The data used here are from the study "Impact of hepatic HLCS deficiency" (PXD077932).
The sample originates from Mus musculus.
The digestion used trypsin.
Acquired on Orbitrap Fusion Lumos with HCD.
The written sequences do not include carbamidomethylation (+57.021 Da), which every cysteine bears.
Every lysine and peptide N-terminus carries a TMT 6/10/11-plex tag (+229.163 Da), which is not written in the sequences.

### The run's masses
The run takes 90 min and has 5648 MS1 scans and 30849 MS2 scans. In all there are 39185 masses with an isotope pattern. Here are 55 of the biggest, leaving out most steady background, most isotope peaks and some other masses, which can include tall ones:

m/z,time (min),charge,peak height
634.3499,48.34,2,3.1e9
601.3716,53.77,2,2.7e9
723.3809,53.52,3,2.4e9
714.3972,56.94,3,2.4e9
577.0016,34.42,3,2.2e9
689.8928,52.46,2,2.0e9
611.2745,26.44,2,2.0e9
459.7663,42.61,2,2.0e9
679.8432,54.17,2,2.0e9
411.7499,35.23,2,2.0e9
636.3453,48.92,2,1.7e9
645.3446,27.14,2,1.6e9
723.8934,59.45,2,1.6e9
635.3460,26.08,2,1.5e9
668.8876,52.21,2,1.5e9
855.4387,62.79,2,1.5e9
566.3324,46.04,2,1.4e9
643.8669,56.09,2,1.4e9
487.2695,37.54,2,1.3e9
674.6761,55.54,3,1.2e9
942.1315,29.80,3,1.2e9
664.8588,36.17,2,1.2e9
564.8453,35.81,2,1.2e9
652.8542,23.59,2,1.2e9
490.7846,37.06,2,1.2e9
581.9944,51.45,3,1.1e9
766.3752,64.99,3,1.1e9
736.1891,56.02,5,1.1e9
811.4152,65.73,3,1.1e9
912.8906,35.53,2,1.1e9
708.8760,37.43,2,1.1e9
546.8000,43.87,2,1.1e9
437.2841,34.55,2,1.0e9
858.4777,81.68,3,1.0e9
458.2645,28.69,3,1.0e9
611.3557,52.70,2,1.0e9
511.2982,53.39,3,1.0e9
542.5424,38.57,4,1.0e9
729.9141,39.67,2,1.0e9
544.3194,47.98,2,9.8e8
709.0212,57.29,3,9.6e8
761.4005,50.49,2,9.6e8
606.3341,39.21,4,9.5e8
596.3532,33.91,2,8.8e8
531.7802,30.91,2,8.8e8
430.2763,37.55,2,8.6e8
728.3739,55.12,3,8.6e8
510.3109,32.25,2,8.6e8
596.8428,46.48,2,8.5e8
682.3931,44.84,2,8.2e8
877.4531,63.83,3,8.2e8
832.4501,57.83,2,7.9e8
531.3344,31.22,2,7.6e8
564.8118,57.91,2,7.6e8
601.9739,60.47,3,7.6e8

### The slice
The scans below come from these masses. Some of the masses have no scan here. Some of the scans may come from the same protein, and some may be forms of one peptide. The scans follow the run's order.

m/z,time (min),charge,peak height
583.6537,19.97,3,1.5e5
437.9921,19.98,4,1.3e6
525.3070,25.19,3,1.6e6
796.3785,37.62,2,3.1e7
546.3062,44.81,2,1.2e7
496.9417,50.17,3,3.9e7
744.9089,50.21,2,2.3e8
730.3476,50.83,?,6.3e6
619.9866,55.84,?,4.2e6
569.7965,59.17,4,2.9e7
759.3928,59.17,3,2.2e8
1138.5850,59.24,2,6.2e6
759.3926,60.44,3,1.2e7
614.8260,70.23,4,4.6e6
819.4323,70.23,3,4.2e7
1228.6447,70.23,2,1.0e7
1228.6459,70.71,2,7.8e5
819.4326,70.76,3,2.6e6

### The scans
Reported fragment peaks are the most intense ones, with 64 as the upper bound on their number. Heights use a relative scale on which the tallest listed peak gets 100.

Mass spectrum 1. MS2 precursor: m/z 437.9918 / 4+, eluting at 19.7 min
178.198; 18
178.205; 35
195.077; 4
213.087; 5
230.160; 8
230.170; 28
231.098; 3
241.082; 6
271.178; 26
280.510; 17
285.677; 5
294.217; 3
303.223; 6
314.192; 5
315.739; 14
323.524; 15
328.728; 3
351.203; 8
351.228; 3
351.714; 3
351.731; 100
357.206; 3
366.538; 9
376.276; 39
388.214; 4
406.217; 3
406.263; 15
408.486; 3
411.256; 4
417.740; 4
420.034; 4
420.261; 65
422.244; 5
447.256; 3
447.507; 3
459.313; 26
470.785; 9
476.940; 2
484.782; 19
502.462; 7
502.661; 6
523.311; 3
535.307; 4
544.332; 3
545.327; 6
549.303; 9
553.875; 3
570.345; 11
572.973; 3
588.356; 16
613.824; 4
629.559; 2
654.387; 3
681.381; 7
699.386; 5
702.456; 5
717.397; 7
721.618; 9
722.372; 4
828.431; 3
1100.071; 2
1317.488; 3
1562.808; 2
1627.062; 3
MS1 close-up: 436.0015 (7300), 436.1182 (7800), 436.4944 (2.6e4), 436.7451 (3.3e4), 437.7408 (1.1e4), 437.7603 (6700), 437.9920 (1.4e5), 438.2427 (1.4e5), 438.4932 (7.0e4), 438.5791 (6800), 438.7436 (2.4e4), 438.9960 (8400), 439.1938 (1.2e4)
Call: KN[Deamidated]HEEEM[Oxidation]K (prob. 99%)
Source protein: Keratin, type I cytoskeletal 10 (KRT10, P13645, Homo sapiens) (or a close relative), a common contaminant
Assignments:
178.198; 18 ?
178.205; 35 ?
195.077; 4 ?
213.087; 5 ?
230.160; 8 ?
230.170; 28 tag ion
231.098; 3 ?
241.082; 6 ?
271.178; 26 ?
280.510; 17 b3^3
285.677; 5 ?
294.217; 3 b1^2
303.223; 6 ?
314.192; 5 ?
315.739; 14 ?
323.524; 15 b4^3
328.728; 3 ?
351.203; 8 ?
351.228; 3 ?
351.714; 3 ?
351.731; 100 b2^2
357.206; 3 ?
366.538; 9 b5^3
376.276; 39 y1
388.214; 4 ?
406.217; 3 ?
406.263; 15 ?
408.486; 3 ?
411.256; 4 b3-H2O^2
417.740; 4 ?
420.034; 4 ?
420.261; 65 b3^2
422.244; 5 ?
447.256; 3 ?
447.507; 3 ?
459.313; 26 y2-CH4SO
470.785; 9 ?
476.940; 2 ?
484.782; 19 b4^2
502.462; 7 ?
502.661; 6 ?
523.311; 3 y2
535.307; 4 ?
544.332; 3 ?
545.327; 6 ?
549.303; 9 b5^2
553.875; 3 ?
570.345; 11 ?
572.973; 3 ?
588.356; 16 y3-CH4SO
613.824; 4 b6^2
629.559; 2 ?
654.387; 3 ?
681.381; 7 ?
699.386; 5 ?
702.456; 5 b2
717.397; 7 y4-CH4SO
721.618; 9 ?
722.372; 4 ?
828.431; 3 ?
1100.071; 2 ?
1317.488; 3 ?
1562.808; 2 ?
1627.062; 3 ?

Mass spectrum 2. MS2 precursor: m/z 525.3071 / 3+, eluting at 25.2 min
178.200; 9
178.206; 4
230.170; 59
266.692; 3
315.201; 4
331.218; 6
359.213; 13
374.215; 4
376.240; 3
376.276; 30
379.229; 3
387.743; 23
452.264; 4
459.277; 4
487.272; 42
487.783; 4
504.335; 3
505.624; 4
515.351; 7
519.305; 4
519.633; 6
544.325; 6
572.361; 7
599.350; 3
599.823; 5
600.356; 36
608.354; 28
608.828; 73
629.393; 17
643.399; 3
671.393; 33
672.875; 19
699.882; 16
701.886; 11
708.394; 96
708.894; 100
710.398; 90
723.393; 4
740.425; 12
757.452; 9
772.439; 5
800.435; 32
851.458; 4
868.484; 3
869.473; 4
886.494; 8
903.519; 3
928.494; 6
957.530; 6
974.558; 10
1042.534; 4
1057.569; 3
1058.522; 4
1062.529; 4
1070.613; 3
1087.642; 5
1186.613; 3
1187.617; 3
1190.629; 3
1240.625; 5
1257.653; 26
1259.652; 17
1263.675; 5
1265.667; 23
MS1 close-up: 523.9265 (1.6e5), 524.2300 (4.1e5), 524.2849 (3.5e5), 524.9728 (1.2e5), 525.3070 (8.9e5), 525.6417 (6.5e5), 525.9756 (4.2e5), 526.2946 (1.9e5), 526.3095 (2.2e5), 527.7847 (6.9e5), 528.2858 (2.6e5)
Call: EQLAEQNRK (prob. 99%)
Source protein: Keratin, type I cytoskeletal 10 (KRT10, P13645, Homo sapiens) (or a close relative), a common contaminant
Assignments:
178.200; 9 ?
178.206; 4 ?
230.170; 59 tag ion
266.692; 3 y2^2
315.201; 4 y3-NH3^2
331.218; 6 a1
359.213; 13 b1
374.215; 4 ?
376.240; 3 ?
376.276; 30 y1
379.229; 3 y4-NH3^2
387.743; 23 y4^2
452.264; 4 y5^2
459.277; 4 a2
487.272; 42 b2
487.783; 4 y6^2
504.335; 3 ?
505.624; 4 ?
515.351; 7 y2-NH3
519.305; 4 parent-H2O^3
519.633; 6 parent-NH3^3
544.325; 6 y7^2
572.361; 7 a3
599.350; 3 y8-H2O^2
599.823; 5 b8^2
600.356; 36 b3
608.354; 28 y8^2
608.828; 73 ?
629.393; 17 y3-NH3
643.399; 3 a4
671.393; 33 b4
672.875; 19 ?
699.882; 16 ?
701.886; 11 ?
708.394; 96 ?
708.894; 100 ?
710.398; 90 ?
723.393; 4 ?
740.425; 12 ?
757.452; 9 y4-NH3
772.439; 5 a5
800.435; 32 b5
851.458; 4 ?
868.484; 3 ?
869.473; 4 ?
886.494; 8 y5-NH3
903.519; 3 y5
928.494; 6 b6
957.530; 6 y6-NH3
974.558; 10 y6
1042.534; 4 b7
1057.569; 3 ?
1058.522; 4 ?
1062.529; 4 ?
1070.613; 3 y7-NH3
1087.642; 5 y7
1186.613; 3 ?
1187.617; 3 ?
1190.629; 3 ?
1240.625; 5 ?
1257.653; 26 ?
1259.652; 17 ?
1263.675; 5 ?
1265.667; 23 ?

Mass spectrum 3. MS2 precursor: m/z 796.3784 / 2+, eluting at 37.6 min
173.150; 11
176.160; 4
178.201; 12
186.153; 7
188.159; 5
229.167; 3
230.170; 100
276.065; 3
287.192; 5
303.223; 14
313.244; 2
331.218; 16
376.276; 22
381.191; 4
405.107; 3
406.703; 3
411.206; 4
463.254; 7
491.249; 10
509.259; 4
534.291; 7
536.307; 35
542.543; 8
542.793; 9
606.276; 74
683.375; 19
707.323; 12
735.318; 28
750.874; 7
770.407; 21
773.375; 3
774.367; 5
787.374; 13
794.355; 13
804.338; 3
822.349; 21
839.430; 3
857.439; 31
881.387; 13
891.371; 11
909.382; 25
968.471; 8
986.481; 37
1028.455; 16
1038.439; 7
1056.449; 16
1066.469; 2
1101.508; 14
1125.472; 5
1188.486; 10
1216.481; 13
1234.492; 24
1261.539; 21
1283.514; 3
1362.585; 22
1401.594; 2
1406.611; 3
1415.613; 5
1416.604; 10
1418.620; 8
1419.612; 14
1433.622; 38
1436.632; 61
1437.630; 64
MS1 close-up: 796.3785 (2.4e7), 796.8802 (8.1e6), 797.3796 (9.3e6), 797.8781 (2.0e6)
Call: TCDESSFCK (prob. 99%)
Source protein: Neutral alpha-glucosidase AB (Ganab, Q8BHN3)
Assignments:
173.150; 11 ?
176.160; 4 ?
178.201; 12 ?
186.153; 7 ?
188.159; 5 ?
229.167; 3 ?
230.170; 100 tag ion
276.065; 3 internal-CD
287.192; 5 ?
303.223; 14 a1
313.244; 2 ?
331.218; 16 b1
376.276; 22 y1
381.191; 4 ?
405.107; 3 internal-CDE
406.703; 3 ?
411.206; 4 ?
463.254; 7 a2
491.249; 10 b2
509.259; 4 ?
534.291; 7 ?
536.307; 35 y2
542.543; 8 ?
542.793; 9 ?
606.276; 74 b3
683.375; 19 y3
707.323; 12 a4
735.318; 28 b4
750.874; 7 ?
770.407; 21 y4
773.375; 3 ?
774.367; 5 ?
787.374; 13 parent-H2O^2
794.355; 13 a5
804.338; 3 b5-H2O
822.349; 21 b5
839.430; 3 y5-H2O
857.439; 31 y5
881.387; 13 a6
891.371; 11 b6-H2O
909.382; 25 b6
968.471; 8 y6-H2O
986.481; 37 y6
1028.455; 16 a7
1038.439; 7 b7-H2O
1056.449; 16 b7
1066.469; 2 ?
1101.508; 14 y7
1125.472; 5 ?
1188.486; 10 a8
1216.481; 13 b8
1234.492; 24 ?
1261.539; 21 y8
1283.514; 3 ?
1362.585; 22 ?
1401.594; 2 ?
1406.611; 3 ?
1415.613; 5 ?
1416.604; 10 ?
1418.620; 8 ?
1419.612; 14 ?
1433.622; 38 ?
1436.632; 61 ?
1437.630; 64 ?

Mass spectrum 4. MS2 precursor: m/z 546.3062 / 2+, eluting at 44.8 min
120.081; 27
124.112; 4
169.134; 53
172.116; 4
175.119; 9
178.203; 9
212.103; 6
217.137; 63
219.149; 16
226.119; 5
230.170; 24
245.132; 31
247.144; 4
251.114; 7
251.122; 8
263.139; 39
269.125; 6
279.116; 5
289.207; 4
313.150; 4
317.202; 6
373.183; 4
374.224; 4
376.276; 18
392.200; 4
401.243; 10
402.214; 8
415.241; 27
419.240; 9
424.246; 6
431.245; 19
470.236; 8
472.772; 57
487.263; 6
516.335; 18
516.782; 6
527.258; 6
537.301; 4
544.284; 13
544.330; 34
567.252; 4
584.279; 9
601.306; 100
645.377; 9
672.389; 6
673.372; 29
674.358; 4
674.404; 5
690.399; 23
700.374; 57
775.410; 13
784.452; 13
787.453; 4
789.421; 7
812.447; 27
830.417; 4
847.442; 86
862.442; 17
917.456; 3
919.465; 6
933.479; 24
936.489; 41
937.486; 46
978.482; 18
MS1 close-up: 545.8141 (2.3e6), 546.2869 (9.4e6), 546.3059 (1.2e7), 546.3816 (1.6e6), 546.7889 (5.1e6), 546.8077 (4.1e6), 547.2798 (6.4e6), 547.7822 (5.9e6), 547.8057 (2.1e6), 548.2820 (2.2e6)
Call: SGGIERPF (prob. 98%)
Source protein: Neutral alpha-glucosidase AB (Ganab, Q8BHN3)
Assignments:
120.081; 27 F immonium
124.112; 4 ?
169.134; 53 ?
172.116; 4 ?
175.119; 9 ?
178.203; 9 ?
212.103; 6 ?
217.137; 63 ?
219.149; 16 ?
226.119; 5 ?
230.170; 24 tag ion
245.132; 31 ?
247.144; 4 ?
251.114; 7 ?
251.122; 8 ?
263.139; 39 y2
269.125; 6 ?
279.116; 5 ?
289.207; 4 a1
313.150; 4 ?
317.202; 6 b1
373.183; 4 ?
374.224; 4 b2
376.276; 18 ?
392.200; 4 ?
401.243; 10 ?
402.214; 8 y3-NH3
415.241; 27 b6^2
419.240; 9 y3
424.246; 6 ?
431.245; 19 b3
470.236; 8 ?
472.772; 57 ?
487.263; 6 ?
516.335; 18 a4
516.782; 6 ?
527.258; 6 ?
537.301; 4 parent-H2O^2
544.284; 13 ?
544.330; 34 b4
567.252; 4 ?
584.279; 9 ?
601.306; 100 ?
645.377; 9 a5
672.389; 6 ?
673.372; 29 b5
674.358; 4 ?
674.404; 5 ?
690.399; 23 ?
700.374; 57 y6-H2O
775.410; 13 y7
784.452; 13 ?
787.453; 4 ?
789.421; 7 ?
812.447; 27 b6-NH3
830.417; 4 ?
847.442; 86 ?
862.442; 17 ?
917.456; 3 ?
919.465; 6 ?
933.479; 24 ?
936.489; 41 ?
937.486; 46 ?
978.482; 18 ?

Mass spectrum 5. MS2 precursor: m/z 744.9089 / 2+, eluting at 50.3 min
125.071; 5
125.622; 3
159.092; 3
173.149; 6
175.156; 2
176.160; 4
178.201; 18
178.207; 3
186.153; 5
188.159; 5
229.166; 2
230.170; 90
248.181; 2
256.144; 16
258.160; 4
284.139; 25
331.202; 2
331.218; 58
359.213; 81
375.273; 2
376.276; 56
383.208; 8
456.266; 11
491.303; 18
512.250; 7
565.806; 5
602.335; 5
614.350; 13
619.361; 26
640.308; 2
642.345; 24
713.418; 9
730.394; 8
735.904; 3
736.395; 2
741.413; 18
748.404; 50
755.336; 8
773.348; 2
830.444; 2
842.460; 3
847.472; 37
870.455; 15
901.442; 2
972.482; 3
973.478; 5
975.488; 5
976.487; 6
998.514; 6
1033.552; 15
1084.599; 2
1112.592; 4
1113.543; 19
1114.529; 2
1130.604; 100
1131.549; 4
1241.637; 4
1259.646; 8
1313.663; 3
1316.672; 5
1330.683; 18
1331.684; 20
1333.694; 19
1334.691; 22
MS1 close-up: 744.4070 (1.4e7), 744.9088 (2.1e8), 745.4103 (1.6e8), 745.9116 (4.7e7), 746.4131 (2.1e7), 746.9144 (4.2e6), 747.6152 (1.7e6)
Call: EPWVEQDK (prob. 99%)
Source protein: 4-hydroxyphenylpyruvate dioxygenase (Hpd, P49429)
Assignments:
125.071; 5 ?
125.622; 3 ?
159.092; 3 W immonium
173.149; 6 ?
175.156; 2 ?
176.160; 4 ?
178.201; 18 ?
178.207; 3 ?
186.153; 5 ?
188.159; 5 ?
229.166; 2 ?
230.170; 90 tag ion
248.181; 2 ?
256.144; 16 internal-PW-CO
258.160; 4 ?
284.139; 25 internal-PW
331.202; 2 ?
331.218; 58 a1
359.213; 81 b1
375.273; 2 ?
376.276; 56 y1
383.208; 8 internal-PWV
456.266; 11 b2
491.303; 18 y2
512.250; 7 internal-PWVE
565.806; 5 y7^2
602.335; 5 y3-NH3
614.350; 13 a3
619.361; 26 y3
640.308; 2 internal-PWVEQ
642.345; 24 b3
713.418; 9 a4
730.394; 8 y4-H2O
735.904; 3 parent-H2O^2
736.395; 2 parent-NH3^2
741.413; 18 b4
748.404; 50 y4
755.336; 8 internal-PWVEQD
773.348; 2 ?
830.444; 2 y5-NH3
842.460; 3 a5
847.472; 37 y5
870.455; 15 b5
901.442; 2 ?
972.482; 3 ?
973.478; 5 ?
975.488; 5 ?
976.487; 6 ?
998.514; 6 b6
1033.552; 15 y6
1084.599; 2 ?
1112.592; 4 y7-H2O
1113.543; 19 b7
1114.529; 2 ?
1130.604; 100 y7
1131.549; 4 ?
1241.637; 4 ?
1259.646; 8 ?
1313.663; 3 ?
1316.672; 5 ?
1330.683; 18 ?
1331.684; 20 ?
1333.694; 19 ?
1334.691; 22 ?

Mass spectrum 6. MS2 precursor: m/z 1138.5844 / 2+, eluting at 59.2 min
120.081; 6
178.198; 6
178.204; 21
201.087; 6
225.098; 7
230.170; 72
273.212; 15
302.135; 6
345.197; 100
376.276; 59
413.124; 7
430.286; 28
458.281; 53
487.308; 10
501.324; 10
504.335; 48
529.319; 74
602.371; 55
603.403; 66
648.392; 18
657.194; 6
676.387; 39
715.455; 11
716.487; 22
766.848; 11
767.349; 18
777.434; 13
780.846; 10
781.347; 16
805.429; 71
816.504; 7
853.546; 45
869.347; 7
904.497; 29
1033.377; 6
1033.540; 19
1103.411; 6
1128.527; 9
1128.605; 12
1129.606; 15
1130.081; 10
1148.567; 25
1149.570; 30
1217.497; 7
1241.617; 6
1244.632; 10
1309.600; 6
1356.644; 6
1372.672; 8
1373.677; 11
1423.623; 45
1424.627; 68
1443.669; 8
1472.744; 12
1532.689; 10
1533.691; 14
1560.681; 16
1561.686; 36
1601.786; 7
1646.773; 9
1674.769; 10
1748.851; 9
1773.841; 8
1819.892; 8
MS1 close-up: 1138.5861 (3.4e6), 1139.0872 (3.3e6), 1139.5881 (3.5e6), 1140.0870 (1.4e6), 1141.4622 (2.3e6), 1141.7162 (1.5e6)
Call: DIAFEVEDCDHIVQK (prob. 99%)
Source protein: 4-hydroxyphenylpyruvate dioxygenase (Hpd, P49429)
Assignments:
120.081; 6 F immonium
178.198; 6 ?
178.204; 21 ?
201.087; 6 ?
225.098; 7 ?
230.170; 72 tag ion
273.212; 15 ?
302.135; 6 ?
345.197; 100 b1
376.276; 59 y1
413.124; 7 internal-CDH
430.286; 28 a2
458.281; 53 b2
487.308; 10 y2-NH3
501.324; 10 a3
504.335; 48 y2
529.319; 74 b3
602.371; 55 ?
603.403; 66 y3
648.392; 18 a4
657.194; 6 ?
676.387; 39 b4
715.455; 11 ?
716.487; 22 y4
766.848; 11 ?
767.349; 18 ?
777.434; 13 a5
780.846; 10 b11^2
781.347; 16 b11^2+i
805.429; 71 b5
816.504; 7 ?
853.546; 45 y5
869.347; 7 ?
904.497; 29 b6
1033.377; 6 ?
1033.540; 19 b7
1103.411; 6 ?
1128.527; 9 ?
1128.605; 12 y7
1129.606; 15 y7+i
1130.081; 10 parent-NH3^2
1148.567; 25 b8
1149.570; 30 b8+i
1217.497; 7 ?
1241.617; 6 ?
1244.632; 10 ?
1309.600; 6 ?
1356.644; 6 ?
1372.672; 8 y9
1373.677; 11 y9+i
1423.623; 45 b10
1424.627; 68 b10+i
1443.669; 8 ?
1472.744; 12 ?
1532.689; 10 a11
1533.691; 14 a11+i
1560.681; 16 b11
1561.686; 36 ?
1601.786; 7 ?
1646.773; 9 ?
1674.769; 10 ?
1748.851; 9 ?
1773.841; 8 ?
1819.892; 8 ?

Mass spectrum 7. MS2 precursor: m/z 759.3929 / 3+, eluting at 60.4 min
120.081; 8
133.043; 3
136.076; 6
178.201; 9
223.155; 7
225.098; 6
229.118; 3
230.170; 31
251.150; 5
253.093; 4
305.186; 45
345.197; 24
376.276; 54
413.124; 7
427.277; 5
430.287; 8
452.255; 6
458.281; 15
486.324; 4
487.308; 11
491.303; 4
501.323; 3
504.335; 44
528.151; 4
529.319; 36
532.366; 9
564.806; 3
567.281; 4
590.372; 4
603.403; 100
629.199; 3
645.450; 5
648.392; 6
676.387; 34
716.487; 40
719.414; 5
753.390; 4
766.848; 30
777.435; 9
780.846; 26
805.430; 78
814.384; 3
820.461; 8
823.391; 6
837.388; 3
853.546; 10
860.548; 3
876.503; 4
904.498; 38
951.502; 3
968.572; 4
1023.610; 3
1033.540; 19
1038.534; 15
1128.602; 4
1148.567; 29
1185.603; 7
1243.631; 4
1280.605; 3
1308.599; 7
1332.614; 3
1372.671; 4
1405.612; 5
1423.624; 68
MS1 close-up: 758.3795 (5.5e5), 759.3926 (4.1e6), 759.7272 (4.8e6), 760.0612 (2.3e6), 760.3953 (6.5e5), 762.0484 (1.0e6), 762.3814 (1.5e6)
The same neutral mass as scan 6, in a different charge state. Shared peaks include that scan's b11^2, y1, y2, y3, y4, y5, y7 and y9.
Call: DIAFEVEDCDHIVQK (prob. 99%)
Source protein: 4-hydroxyphenylpyruvate dioxygenase (Hpd, P49429)
Assignments:
120.081; 8 F immonium
133.043; 3 C(cam) immonium
136.076; 6 ?
178.201; 9 ?
223.155; 7 internal-HI-CO
225.098; 6 internal-DH-CO
229.118; 3 internal-EV
230.170; 31 tag ion
251.150; 5 internal-HI
253.093; 4 internal-DH
305.186; 45 ?
345.197; 24 b1
376.276; 54 y1
413.124; 7 internal-CDH
427.277; 5 y5^2
430.287; 8 a2
452.255; 6 ?
458.281; 15 b2
486.324; 4 y2-H2O
487.308; 11 y2-NH3
491.303; 4 ?
501.323; 3 a3
504.335; 44 y2
528.151; 4 internal-DCDH
529.319; 36 b3
532.366; 9 ?
564.806; 3 y7^2
567.281; 4 ?
590.372; 4 ?
603.403; 100 y3
629.199; 3 ?
645.450; 5 ?
648.392; 6 a4
676.387; 34 b4
716.487; 40 y4
719.414; 5 ?
753.390; 4 parent-H2O^3
766.848; 30 ?
777.435; 9 a5
780.846; 26 b11^2
805.430; 78 b5
814.384; 3 ?
820.461; 8 ?
823.391; 6 ?
837.388; 3 b12^2
853.546; 10 y5
860.548; 3 ?
876.503; 4 a6
904.498; 38 b6
951.502; 3 ?
968.572; 4 y6
1023.610; 3 ?
1033.540; 19 b7
1038.534; 15 ?
1128.602; 4 y7
1148.567; 29 b8
1185.603; 7 ?
1243.631; 4 y8
1280.605; 3 a9
1308.599; 7 b9
1332.614; 3 ?
1372.671; 4 y9
1405.612; 5 b10-H2O
1423.624; 68 b10

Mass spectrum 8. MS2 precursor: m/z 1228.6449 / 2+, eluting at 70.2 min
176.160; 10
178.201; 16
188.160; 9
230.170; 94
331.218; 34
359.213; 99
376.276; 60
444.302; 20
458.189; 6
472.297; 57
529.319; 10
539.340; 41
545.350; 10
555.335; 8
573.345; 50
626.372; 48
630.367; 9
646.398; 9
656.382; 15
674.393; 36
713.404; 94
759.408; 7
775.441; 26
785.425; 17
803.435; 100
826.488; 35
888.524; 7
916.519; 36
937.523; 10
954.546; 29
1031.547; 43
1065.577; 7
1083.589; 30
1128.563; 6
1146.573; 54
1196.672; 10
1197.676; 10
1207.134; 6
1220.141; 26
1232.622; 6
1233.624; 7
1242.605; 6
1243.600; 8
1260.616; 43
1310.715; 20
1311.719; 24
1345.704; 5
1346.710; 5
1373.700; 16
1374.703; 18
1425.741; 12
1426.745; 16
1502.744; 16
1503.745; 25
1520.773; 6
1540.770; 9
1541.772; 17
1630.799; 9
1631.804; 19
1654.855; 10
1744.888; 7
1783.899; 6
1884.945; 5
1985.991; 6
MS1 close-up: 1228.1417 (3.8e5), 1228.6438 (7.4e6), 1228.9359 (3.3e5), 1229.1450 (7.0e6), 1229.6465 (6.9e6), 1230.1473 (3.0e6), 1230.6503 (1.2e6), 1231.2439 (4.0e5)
Call: ELTTEIDN[Deamidated]NIEQISSYK (prob. 98%)
Source protein: Keratin, type I cytoskeletal 10 (KRT10, P13645, Homo sapiens) (or a close relative), a common contaminant
Assignments:
176.160; 10 ?
178.201; 16 ?
188.160; 9 ?
230.170; 94 tag ion
331.218; 34 a1
359.213; 99 b1
376.276; 60 y1
444.302; 20 a2
458.189; 6 internal-IDN[Deamidated]N
472.297; 57 b2
529.319; 10 ?
539.340; 41 y2
545.350; 10 a3
555.335; 8 b3-H2O
573.345; 50 b3
626.372; 48 y3
630.367; 9 ?
646.398; 9 a4
656.382; 15 b4-H2O
674.393; 36 b4
713.404; 94 y4
759.408; 7 ?
775.441; 26 a5
785.425; 17 b5-H2O
803.435; 100 b5
826.488; 35 y5
888.524; 7 a6
916.519; 36 b6
937.523; 10 y6-NH3
954.546; 29 y6
1031.547; 43 b7
1065.577; 7 y7-H2O
1083.589; 30 y7
1128.563; 6 b8-H2O
1146.573; 54 b8
1196.672; 10 y8
1197.676; 10 y8+i
1207.134; 6 ?
1220.141; 26 parent-NH3^2
1232.622; 6 a9
1233.624; 7 a9+i
1242.605; 6 b9-H2O
1243.600; 8 b9-NH3
1260.616; 43 b9
1310.715; 20 y9
1311.719; 24 y9+i
1345.704; 5 a10
1346.710; 5 a10+i
1373.700; 16 b10
1374.703; 18 b10+i
1425.741; 12 y10
1426.745; 16 y10+i
1502.744; 16 b11
1503.745; 25 b11+i
1520.773; 6 ?
1540.770; 9 y11
1541.772; 17 ?
1630.799; 9 b12
1631.804; 19 ?
1654.855; 10 ?
1744.888; 7 ?
1783.899; 6 ?
1884.945; 5 ?
1985.991; 6 ?

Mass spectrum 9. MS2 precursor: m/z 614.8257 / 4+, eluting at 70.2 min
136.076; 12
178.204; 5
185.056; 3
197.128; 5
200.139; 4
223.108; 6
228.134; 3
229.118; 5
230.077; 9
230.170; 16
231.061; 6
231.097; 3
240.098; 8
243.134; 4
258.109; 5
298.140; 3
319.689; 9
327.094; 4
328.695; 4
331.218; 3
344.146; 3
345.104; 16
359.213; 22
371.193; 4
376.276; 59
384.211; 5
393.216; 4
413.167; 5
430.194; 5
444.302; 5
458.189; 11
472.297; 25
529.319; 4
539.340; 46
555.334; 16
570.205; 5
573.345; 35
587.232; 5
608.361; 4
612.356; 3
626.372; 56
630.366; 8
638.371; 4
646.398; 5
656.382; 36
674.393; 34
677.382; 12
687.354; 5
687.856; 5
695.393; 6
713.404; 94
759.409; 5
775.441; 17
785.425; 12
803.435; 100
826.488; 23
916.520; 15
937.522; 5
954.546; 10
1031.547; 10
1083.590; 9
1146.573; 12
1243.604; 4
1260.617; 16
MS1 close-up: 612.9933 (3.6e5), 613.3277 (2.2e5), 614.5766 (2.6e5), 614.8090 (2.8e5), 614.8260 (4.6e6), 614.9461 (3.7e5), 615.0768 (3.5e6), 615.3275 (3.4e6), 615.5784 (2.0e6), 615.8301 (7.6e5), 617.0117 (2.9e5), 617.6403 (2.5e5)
Same neutral mass as scan 8, in a different charge state and at about the same time. Recurring here: scan 8's b9, y1, y2, y3, y4, y5, y6 and y7.
Call: ELTTEIDN[Deamidated]NIEQISSYK (prob. 90%); or ELTTEIDNN[Deamidated]IEQISSYK (prob. 5%)
Same sequence; the site is what is uncertain.
Source protein: Keratin, type I cytoskeletal 10 (KRT10, P13645, Homo sapiens) (or a close relative), a common contaminant
Assignments, taking the likeliest candidate:
136.076; 12 Y immonium
178.204; 5 ?
185.056; 3 ?
197.128; 5 ?
200.139; 4 internal-NI-CO
223.108; 6 ?
228.134; 3 internal-NI
229.118; 5 internal-ID
230.077; 9 internal-N[Deamidated]N
230.170; 16 tag ion
231.061; 6 internal-DN[Deamidated]
231.097; 3 internal-TE
240.098; 8 internal-EQ-H2O
243.134; 4 internal-EI
258.109; 5 internal-EQ
298.140; 3 ?
319.689; 9 ?
327.094; 4 ?
328.695; 4 ?
331.218; 3 a1
344.146; 3 internal-IDN[Deamidated]
345.104; 16 internal-DN[Deamidated]N
359.213; 22 b1
371.193; 4 internal-IEQ
376.276; 59 y1
384.211; 5 ?
393.216; 4 ?
413.167; 5 ?
430.194; 5 ?
444.302; 5 a2
458.189; 11 internal-IDN[Deamidated]N
472.297; 25 b2
529.319; 4 ?
539.340; 46 y2
555.334; 16 b3-H2O
570.205; 5 ?
573.345; 35 b3
587.232; 5 ?
608.361; 4 y3-H2O
612.356; 3 ?
626.372; 56 y3
630.366; 8 ?
638.371; 4 ?
646.398; 5 a4
656.382; 36 b4-H2O
674.393; 34 b4
677.382; 12 ?
687.354; 5 ?
687.856; 5 ?
695.393; 6 y4-H2O
713.404; 94 y4
759.409; 5 ?
775.441; 17 a5
785.425; 12 b5-H2O
803.435; 100 b5
826.488; 23 y5
916.520; 15 b6
937.522; 5 y6-NH3
954.546; 10 y6
1031.547; 10 b7
1083.590; 9 y7
1146.573; 12 b8
1243.604; 4 ?
1260.617; 16 b9

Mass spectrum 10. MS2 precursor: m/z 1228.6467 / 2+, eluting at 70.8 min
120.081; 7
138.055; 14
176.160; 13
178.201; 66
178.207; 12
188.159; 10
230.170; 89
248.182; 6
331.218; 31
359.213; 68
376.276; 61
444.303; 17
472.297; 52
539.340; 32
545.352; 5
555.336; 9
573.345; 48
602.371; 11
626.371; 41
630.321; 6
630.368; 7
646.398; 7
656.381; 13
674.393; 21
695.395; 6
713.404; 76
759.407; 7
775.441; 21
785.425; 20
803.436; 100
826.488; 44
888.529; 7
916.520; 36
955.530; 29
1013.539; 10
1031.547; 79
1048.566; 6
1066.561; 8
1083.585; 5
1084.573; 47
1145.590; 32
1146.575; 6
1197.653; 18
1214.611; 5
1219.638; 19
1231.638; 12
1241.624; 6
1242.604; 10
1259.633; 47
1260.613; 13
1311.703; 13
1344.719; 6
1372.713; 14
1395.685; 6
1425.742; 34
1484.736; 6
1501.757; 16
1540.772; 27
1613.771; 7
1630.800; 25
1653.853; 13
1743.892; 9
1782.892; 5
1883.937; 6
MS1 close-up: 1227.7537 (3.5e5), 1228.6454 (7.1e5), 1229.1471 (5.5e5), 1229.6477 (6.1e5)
Same precursor as scan 8. A modification may sit on another residue here, which would move the fragments between the two sites. Shared peaks include that scan's b12, y1, y2, y3, y4, y5, y10 and y11.
Call: ELTTEIDNNIEQ[Deamidated]ISSYK (prob. 99%)
Source protein: Keratin, type I cytoskeletal 10 (KRT10, P13645, Homo sapiens) (or a close relative), a common contaminant
Assignments:
120.081; 7 ?
138.055; 14 ?
176.160; 13 ?
178.201; 66 ?
178.207; 12 ?
188.159; 10 ?
230.170; 89 tag ion
248.182; 6 ?
331.218; 31 a1
359.213; 68 b1
376.276; 61 y1
444.303; 17 a2
472.297; 52 b2
539.340; 32 y2
545.352; 5 a3
555.336; 9 b3-H2O
573.345; 48 b3
602.371; 11 ?
626.371; 41 y3
630.321; 6 ?
630.368; 7 ?
646.398; 7 a4
656.381; 13 b4-H2O
674.393; 21 b4
695.395; 6 y4-H2O
713.404; 76 y4
759.407; 7 ?
775.441; 21 a5
785.425; 20 b5-H2O
803.436; 100 b5
826.488; 44 y5
888.529; 7 a6
916.520; 36 b6
955.530; 29 y6
1013.539; 10 b7-H2O
1031.547; 79 b7
1048.566; 6 ?
1066.561; 8 y7-H2O
1083.585; 5 ?
1084.573; 47 y7
1145.590; 32 b8
1146.575; 6 ?
1197.653; 18 y8
1214.611; 5 ?
1219.638; 19 parent-H2O^2
1231.638; 12 a9
1241.624; 6 b9-H2O
1242.604; 10 b9-NH3
1259.633; 47 b9
1260.613; 13 ?
1311.703; 13 y9
1344.719; 6 a10
1372.713; 14 b10
1395.685; 6 ?
1425.742; 34 y10
1484.736; 6 b11-NH3
1501.757; 16 b11
1540.772; 27 y11
1613.771; 7 b12-NH3
1630.800; 25 b12
1653.853; 13 y12
1743.892; 9 b13
1782.892; 5 y13
1883.937; 6 y14

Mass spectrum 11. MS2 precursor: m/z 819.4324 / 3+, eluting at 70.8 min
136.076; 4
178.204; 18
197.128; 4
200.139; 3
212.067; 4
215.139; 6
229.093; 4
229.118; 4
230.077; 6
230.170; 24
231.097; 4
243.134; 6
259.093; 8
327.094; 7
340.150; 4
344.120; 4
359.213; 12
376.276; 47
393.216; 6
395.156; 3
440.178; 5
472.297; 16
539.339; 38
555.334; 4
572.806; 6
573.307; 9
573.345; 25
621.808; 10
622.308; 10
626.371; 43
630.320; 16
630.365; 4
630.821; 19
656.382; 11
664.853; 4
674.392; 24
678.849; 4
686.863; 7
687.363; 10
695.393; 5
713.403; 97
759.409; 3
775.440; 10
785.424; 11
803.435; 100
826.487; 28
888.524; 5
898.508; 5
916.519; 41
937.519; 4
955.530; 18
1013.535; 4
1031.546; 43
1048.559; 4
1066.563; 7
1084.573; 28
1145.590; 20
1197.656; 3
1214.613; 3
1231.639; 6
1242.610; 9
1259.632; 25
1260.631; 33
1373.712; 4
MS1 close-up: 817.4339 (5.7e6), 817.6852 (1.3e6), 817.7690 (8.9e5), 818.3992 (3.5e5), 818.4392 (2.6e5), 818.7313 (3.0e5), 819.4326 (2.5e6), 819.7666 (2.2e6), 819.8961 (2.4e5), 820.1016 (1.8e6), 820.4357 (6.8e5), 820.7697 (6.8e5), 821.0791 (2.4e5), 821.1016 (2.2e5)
Same neutral mass as scan 8, at another charge. A modification may sit on another residue here, which would move the fragments between the two sites. The peaks in common include that scan's b5, b6, b7, y1, y2, y3, y4 and y5.
Call: ELTTEIDNNIEQ[Deamidated]ISSYK (prob. 99%)
Source protein: Keratin, type I cytoskeletal 10 (KRT10, P13645, Homo sapiens) (or a close relative), a common contaminant
Assignments:
136.076; 4 Y immonium
178.204; 18 ?
197.128; 4 internal-LT-H2O
200.139; 3 ?
212.067; 4 ?
215.139; 6 internal-LT
229.093; 4 internal-NN
229.118; 4 internal-ID
230.077; 6 internal-DN
230.170; 24 tag ion
231.097; 4 internal-TE
243.134; 6 internal-EI
259.093; 8 internal-EQ[Deamidated]
327.094; 7 ?
340.150; 4 ?
344.120; 4 internal-DNN
359.213; 12 b1
376.276; 47 y1
393.216; 6 ?
395.156; 3 ?
440.178; 5 ?
472.297; 16 b2
539.339; 38 y2
555.334; 4 b3-H2O
572.806; 6 ?
573.307; 9 ?
573.345; 25 b3
621.808; 10 ?
622.308; 10 ?
626.371; 43 y3
630.320; 16 ?
630.365; 4 ?
630.821; 19 ?
656.382; 11 b4-H2O
664.853; 4 ?
674.392; 24 b4
678.849; 4 ?
686.863; 7 ?
687.363; 10 ?
695.393; 5 y4-H2O
713.403; 97 y4
759.409; 3 ?
775.440; 10 a5
785.424; 11 b5-H2O
803.435; 100 b5
826.487; 28 y5
888.524; 5 a6
898.508; 5 b6-H2O
916.519; 41 b6
937.519; 4 y6-H2O
955.530; 18 y6
1013.535; 4 b7-H2O
1031.546; 43 b7
1048.559; 4 ?
1066.563; 7 y7-H2O
1084.573; 28 y7
1145.590; 20 b8
1197.656; 3 y8
1214.613; 3 ?
1231.639; 6 a9
1242.610; 9 b9-NH3
1259.632; 25 b9
1260.631; 33 b9+i
1373.712; 4 ?

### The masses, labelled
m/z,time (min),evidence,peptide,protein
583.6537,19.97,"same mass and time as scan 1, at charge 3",KN[Deamidated]HEEEM[Oxidation]K,"KRT10 of Homo sapiens (or a close relative), a contaminant"
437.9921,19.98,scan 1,KN[Deamidated]HEEEM[Oxidation]K,"KRT10 of Homo sapiens (or a close relative), a contaminant"
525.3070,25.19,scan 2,EQLAEQNRK,"KRT10 of Homo sapiens (or a close relative), a contaminant"
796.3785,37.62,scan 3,TCDESSFCK,Ganab
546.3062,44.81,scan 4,SGGIERPF,Ganab
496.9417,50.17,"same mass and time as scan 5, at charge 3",EPWVEQDK,Hpd
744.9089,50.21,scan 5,EPWVEQDK,Hpd
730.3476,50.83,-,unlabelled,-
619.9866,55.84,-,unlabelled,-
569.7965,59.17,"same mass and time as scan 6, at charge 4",DIAFEVEDCDHIVQK,Hpd
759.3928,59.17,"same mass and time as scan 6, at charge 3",DIAFEVEDCDHIVQK,Hpd
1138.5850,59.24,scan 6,DIAFEVEDCDHIVQK,Hpd
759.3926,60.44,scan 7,DIAFEVEDCDHIVQK,Hpd
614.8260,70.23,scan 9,ELTTEIDN[Deamidated]NIEQISSYK (site uncertain),"KRT10 of Homo sapiens (or a close relative), a contaminant"
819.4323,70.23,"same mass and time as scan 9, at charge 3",ELTTEIDN[Deamidated]NIEQISSYK (site uncertain),"KRT10 of Homo sapiens (or a close relative), a contaminant"
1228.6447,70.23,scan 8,ELTTEIDN[Deamidated]NIEQISSYK,"KRT10 of Homo sapiens (or a close relative), a contaminant"
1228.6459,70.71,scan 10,ELTTEIDNNIEQ[Deamidated]ISSYK,"KRT10 of Homo sapiens (or a close relative), a contaminant"
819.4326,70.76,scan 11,ELTTEIDNNIEQ[Deamidated]ISSYK,"KRT10 of Homo sapiens (or a close relative), a contaminant"

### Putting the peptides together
- Scans 1, 2, 8, 9, 10 and 11: 3 peptides of Keratin, type I cytoskeletal 10 (KRT10, P13645, Homo sapiens), a common contaminant. These scans cover residues 285-292, 326-334 and 346-362 of its 584 residues. 1 of the peptides could also come from a close relative.
- Scans 3 and 4: 2 peptides of Neutral alpha-glucosidase AB (Ganab, Q8BHN3). These scans cover residues 40-48 and 591-598 of its 944 residues.
- Scans 5, 6 and 7: 2 peptides of 4-hydroxyphenylpyruvate dioxygenase (Hpd, P49429). These scans cover residues 95-109 and 120-127 of its 393 residues.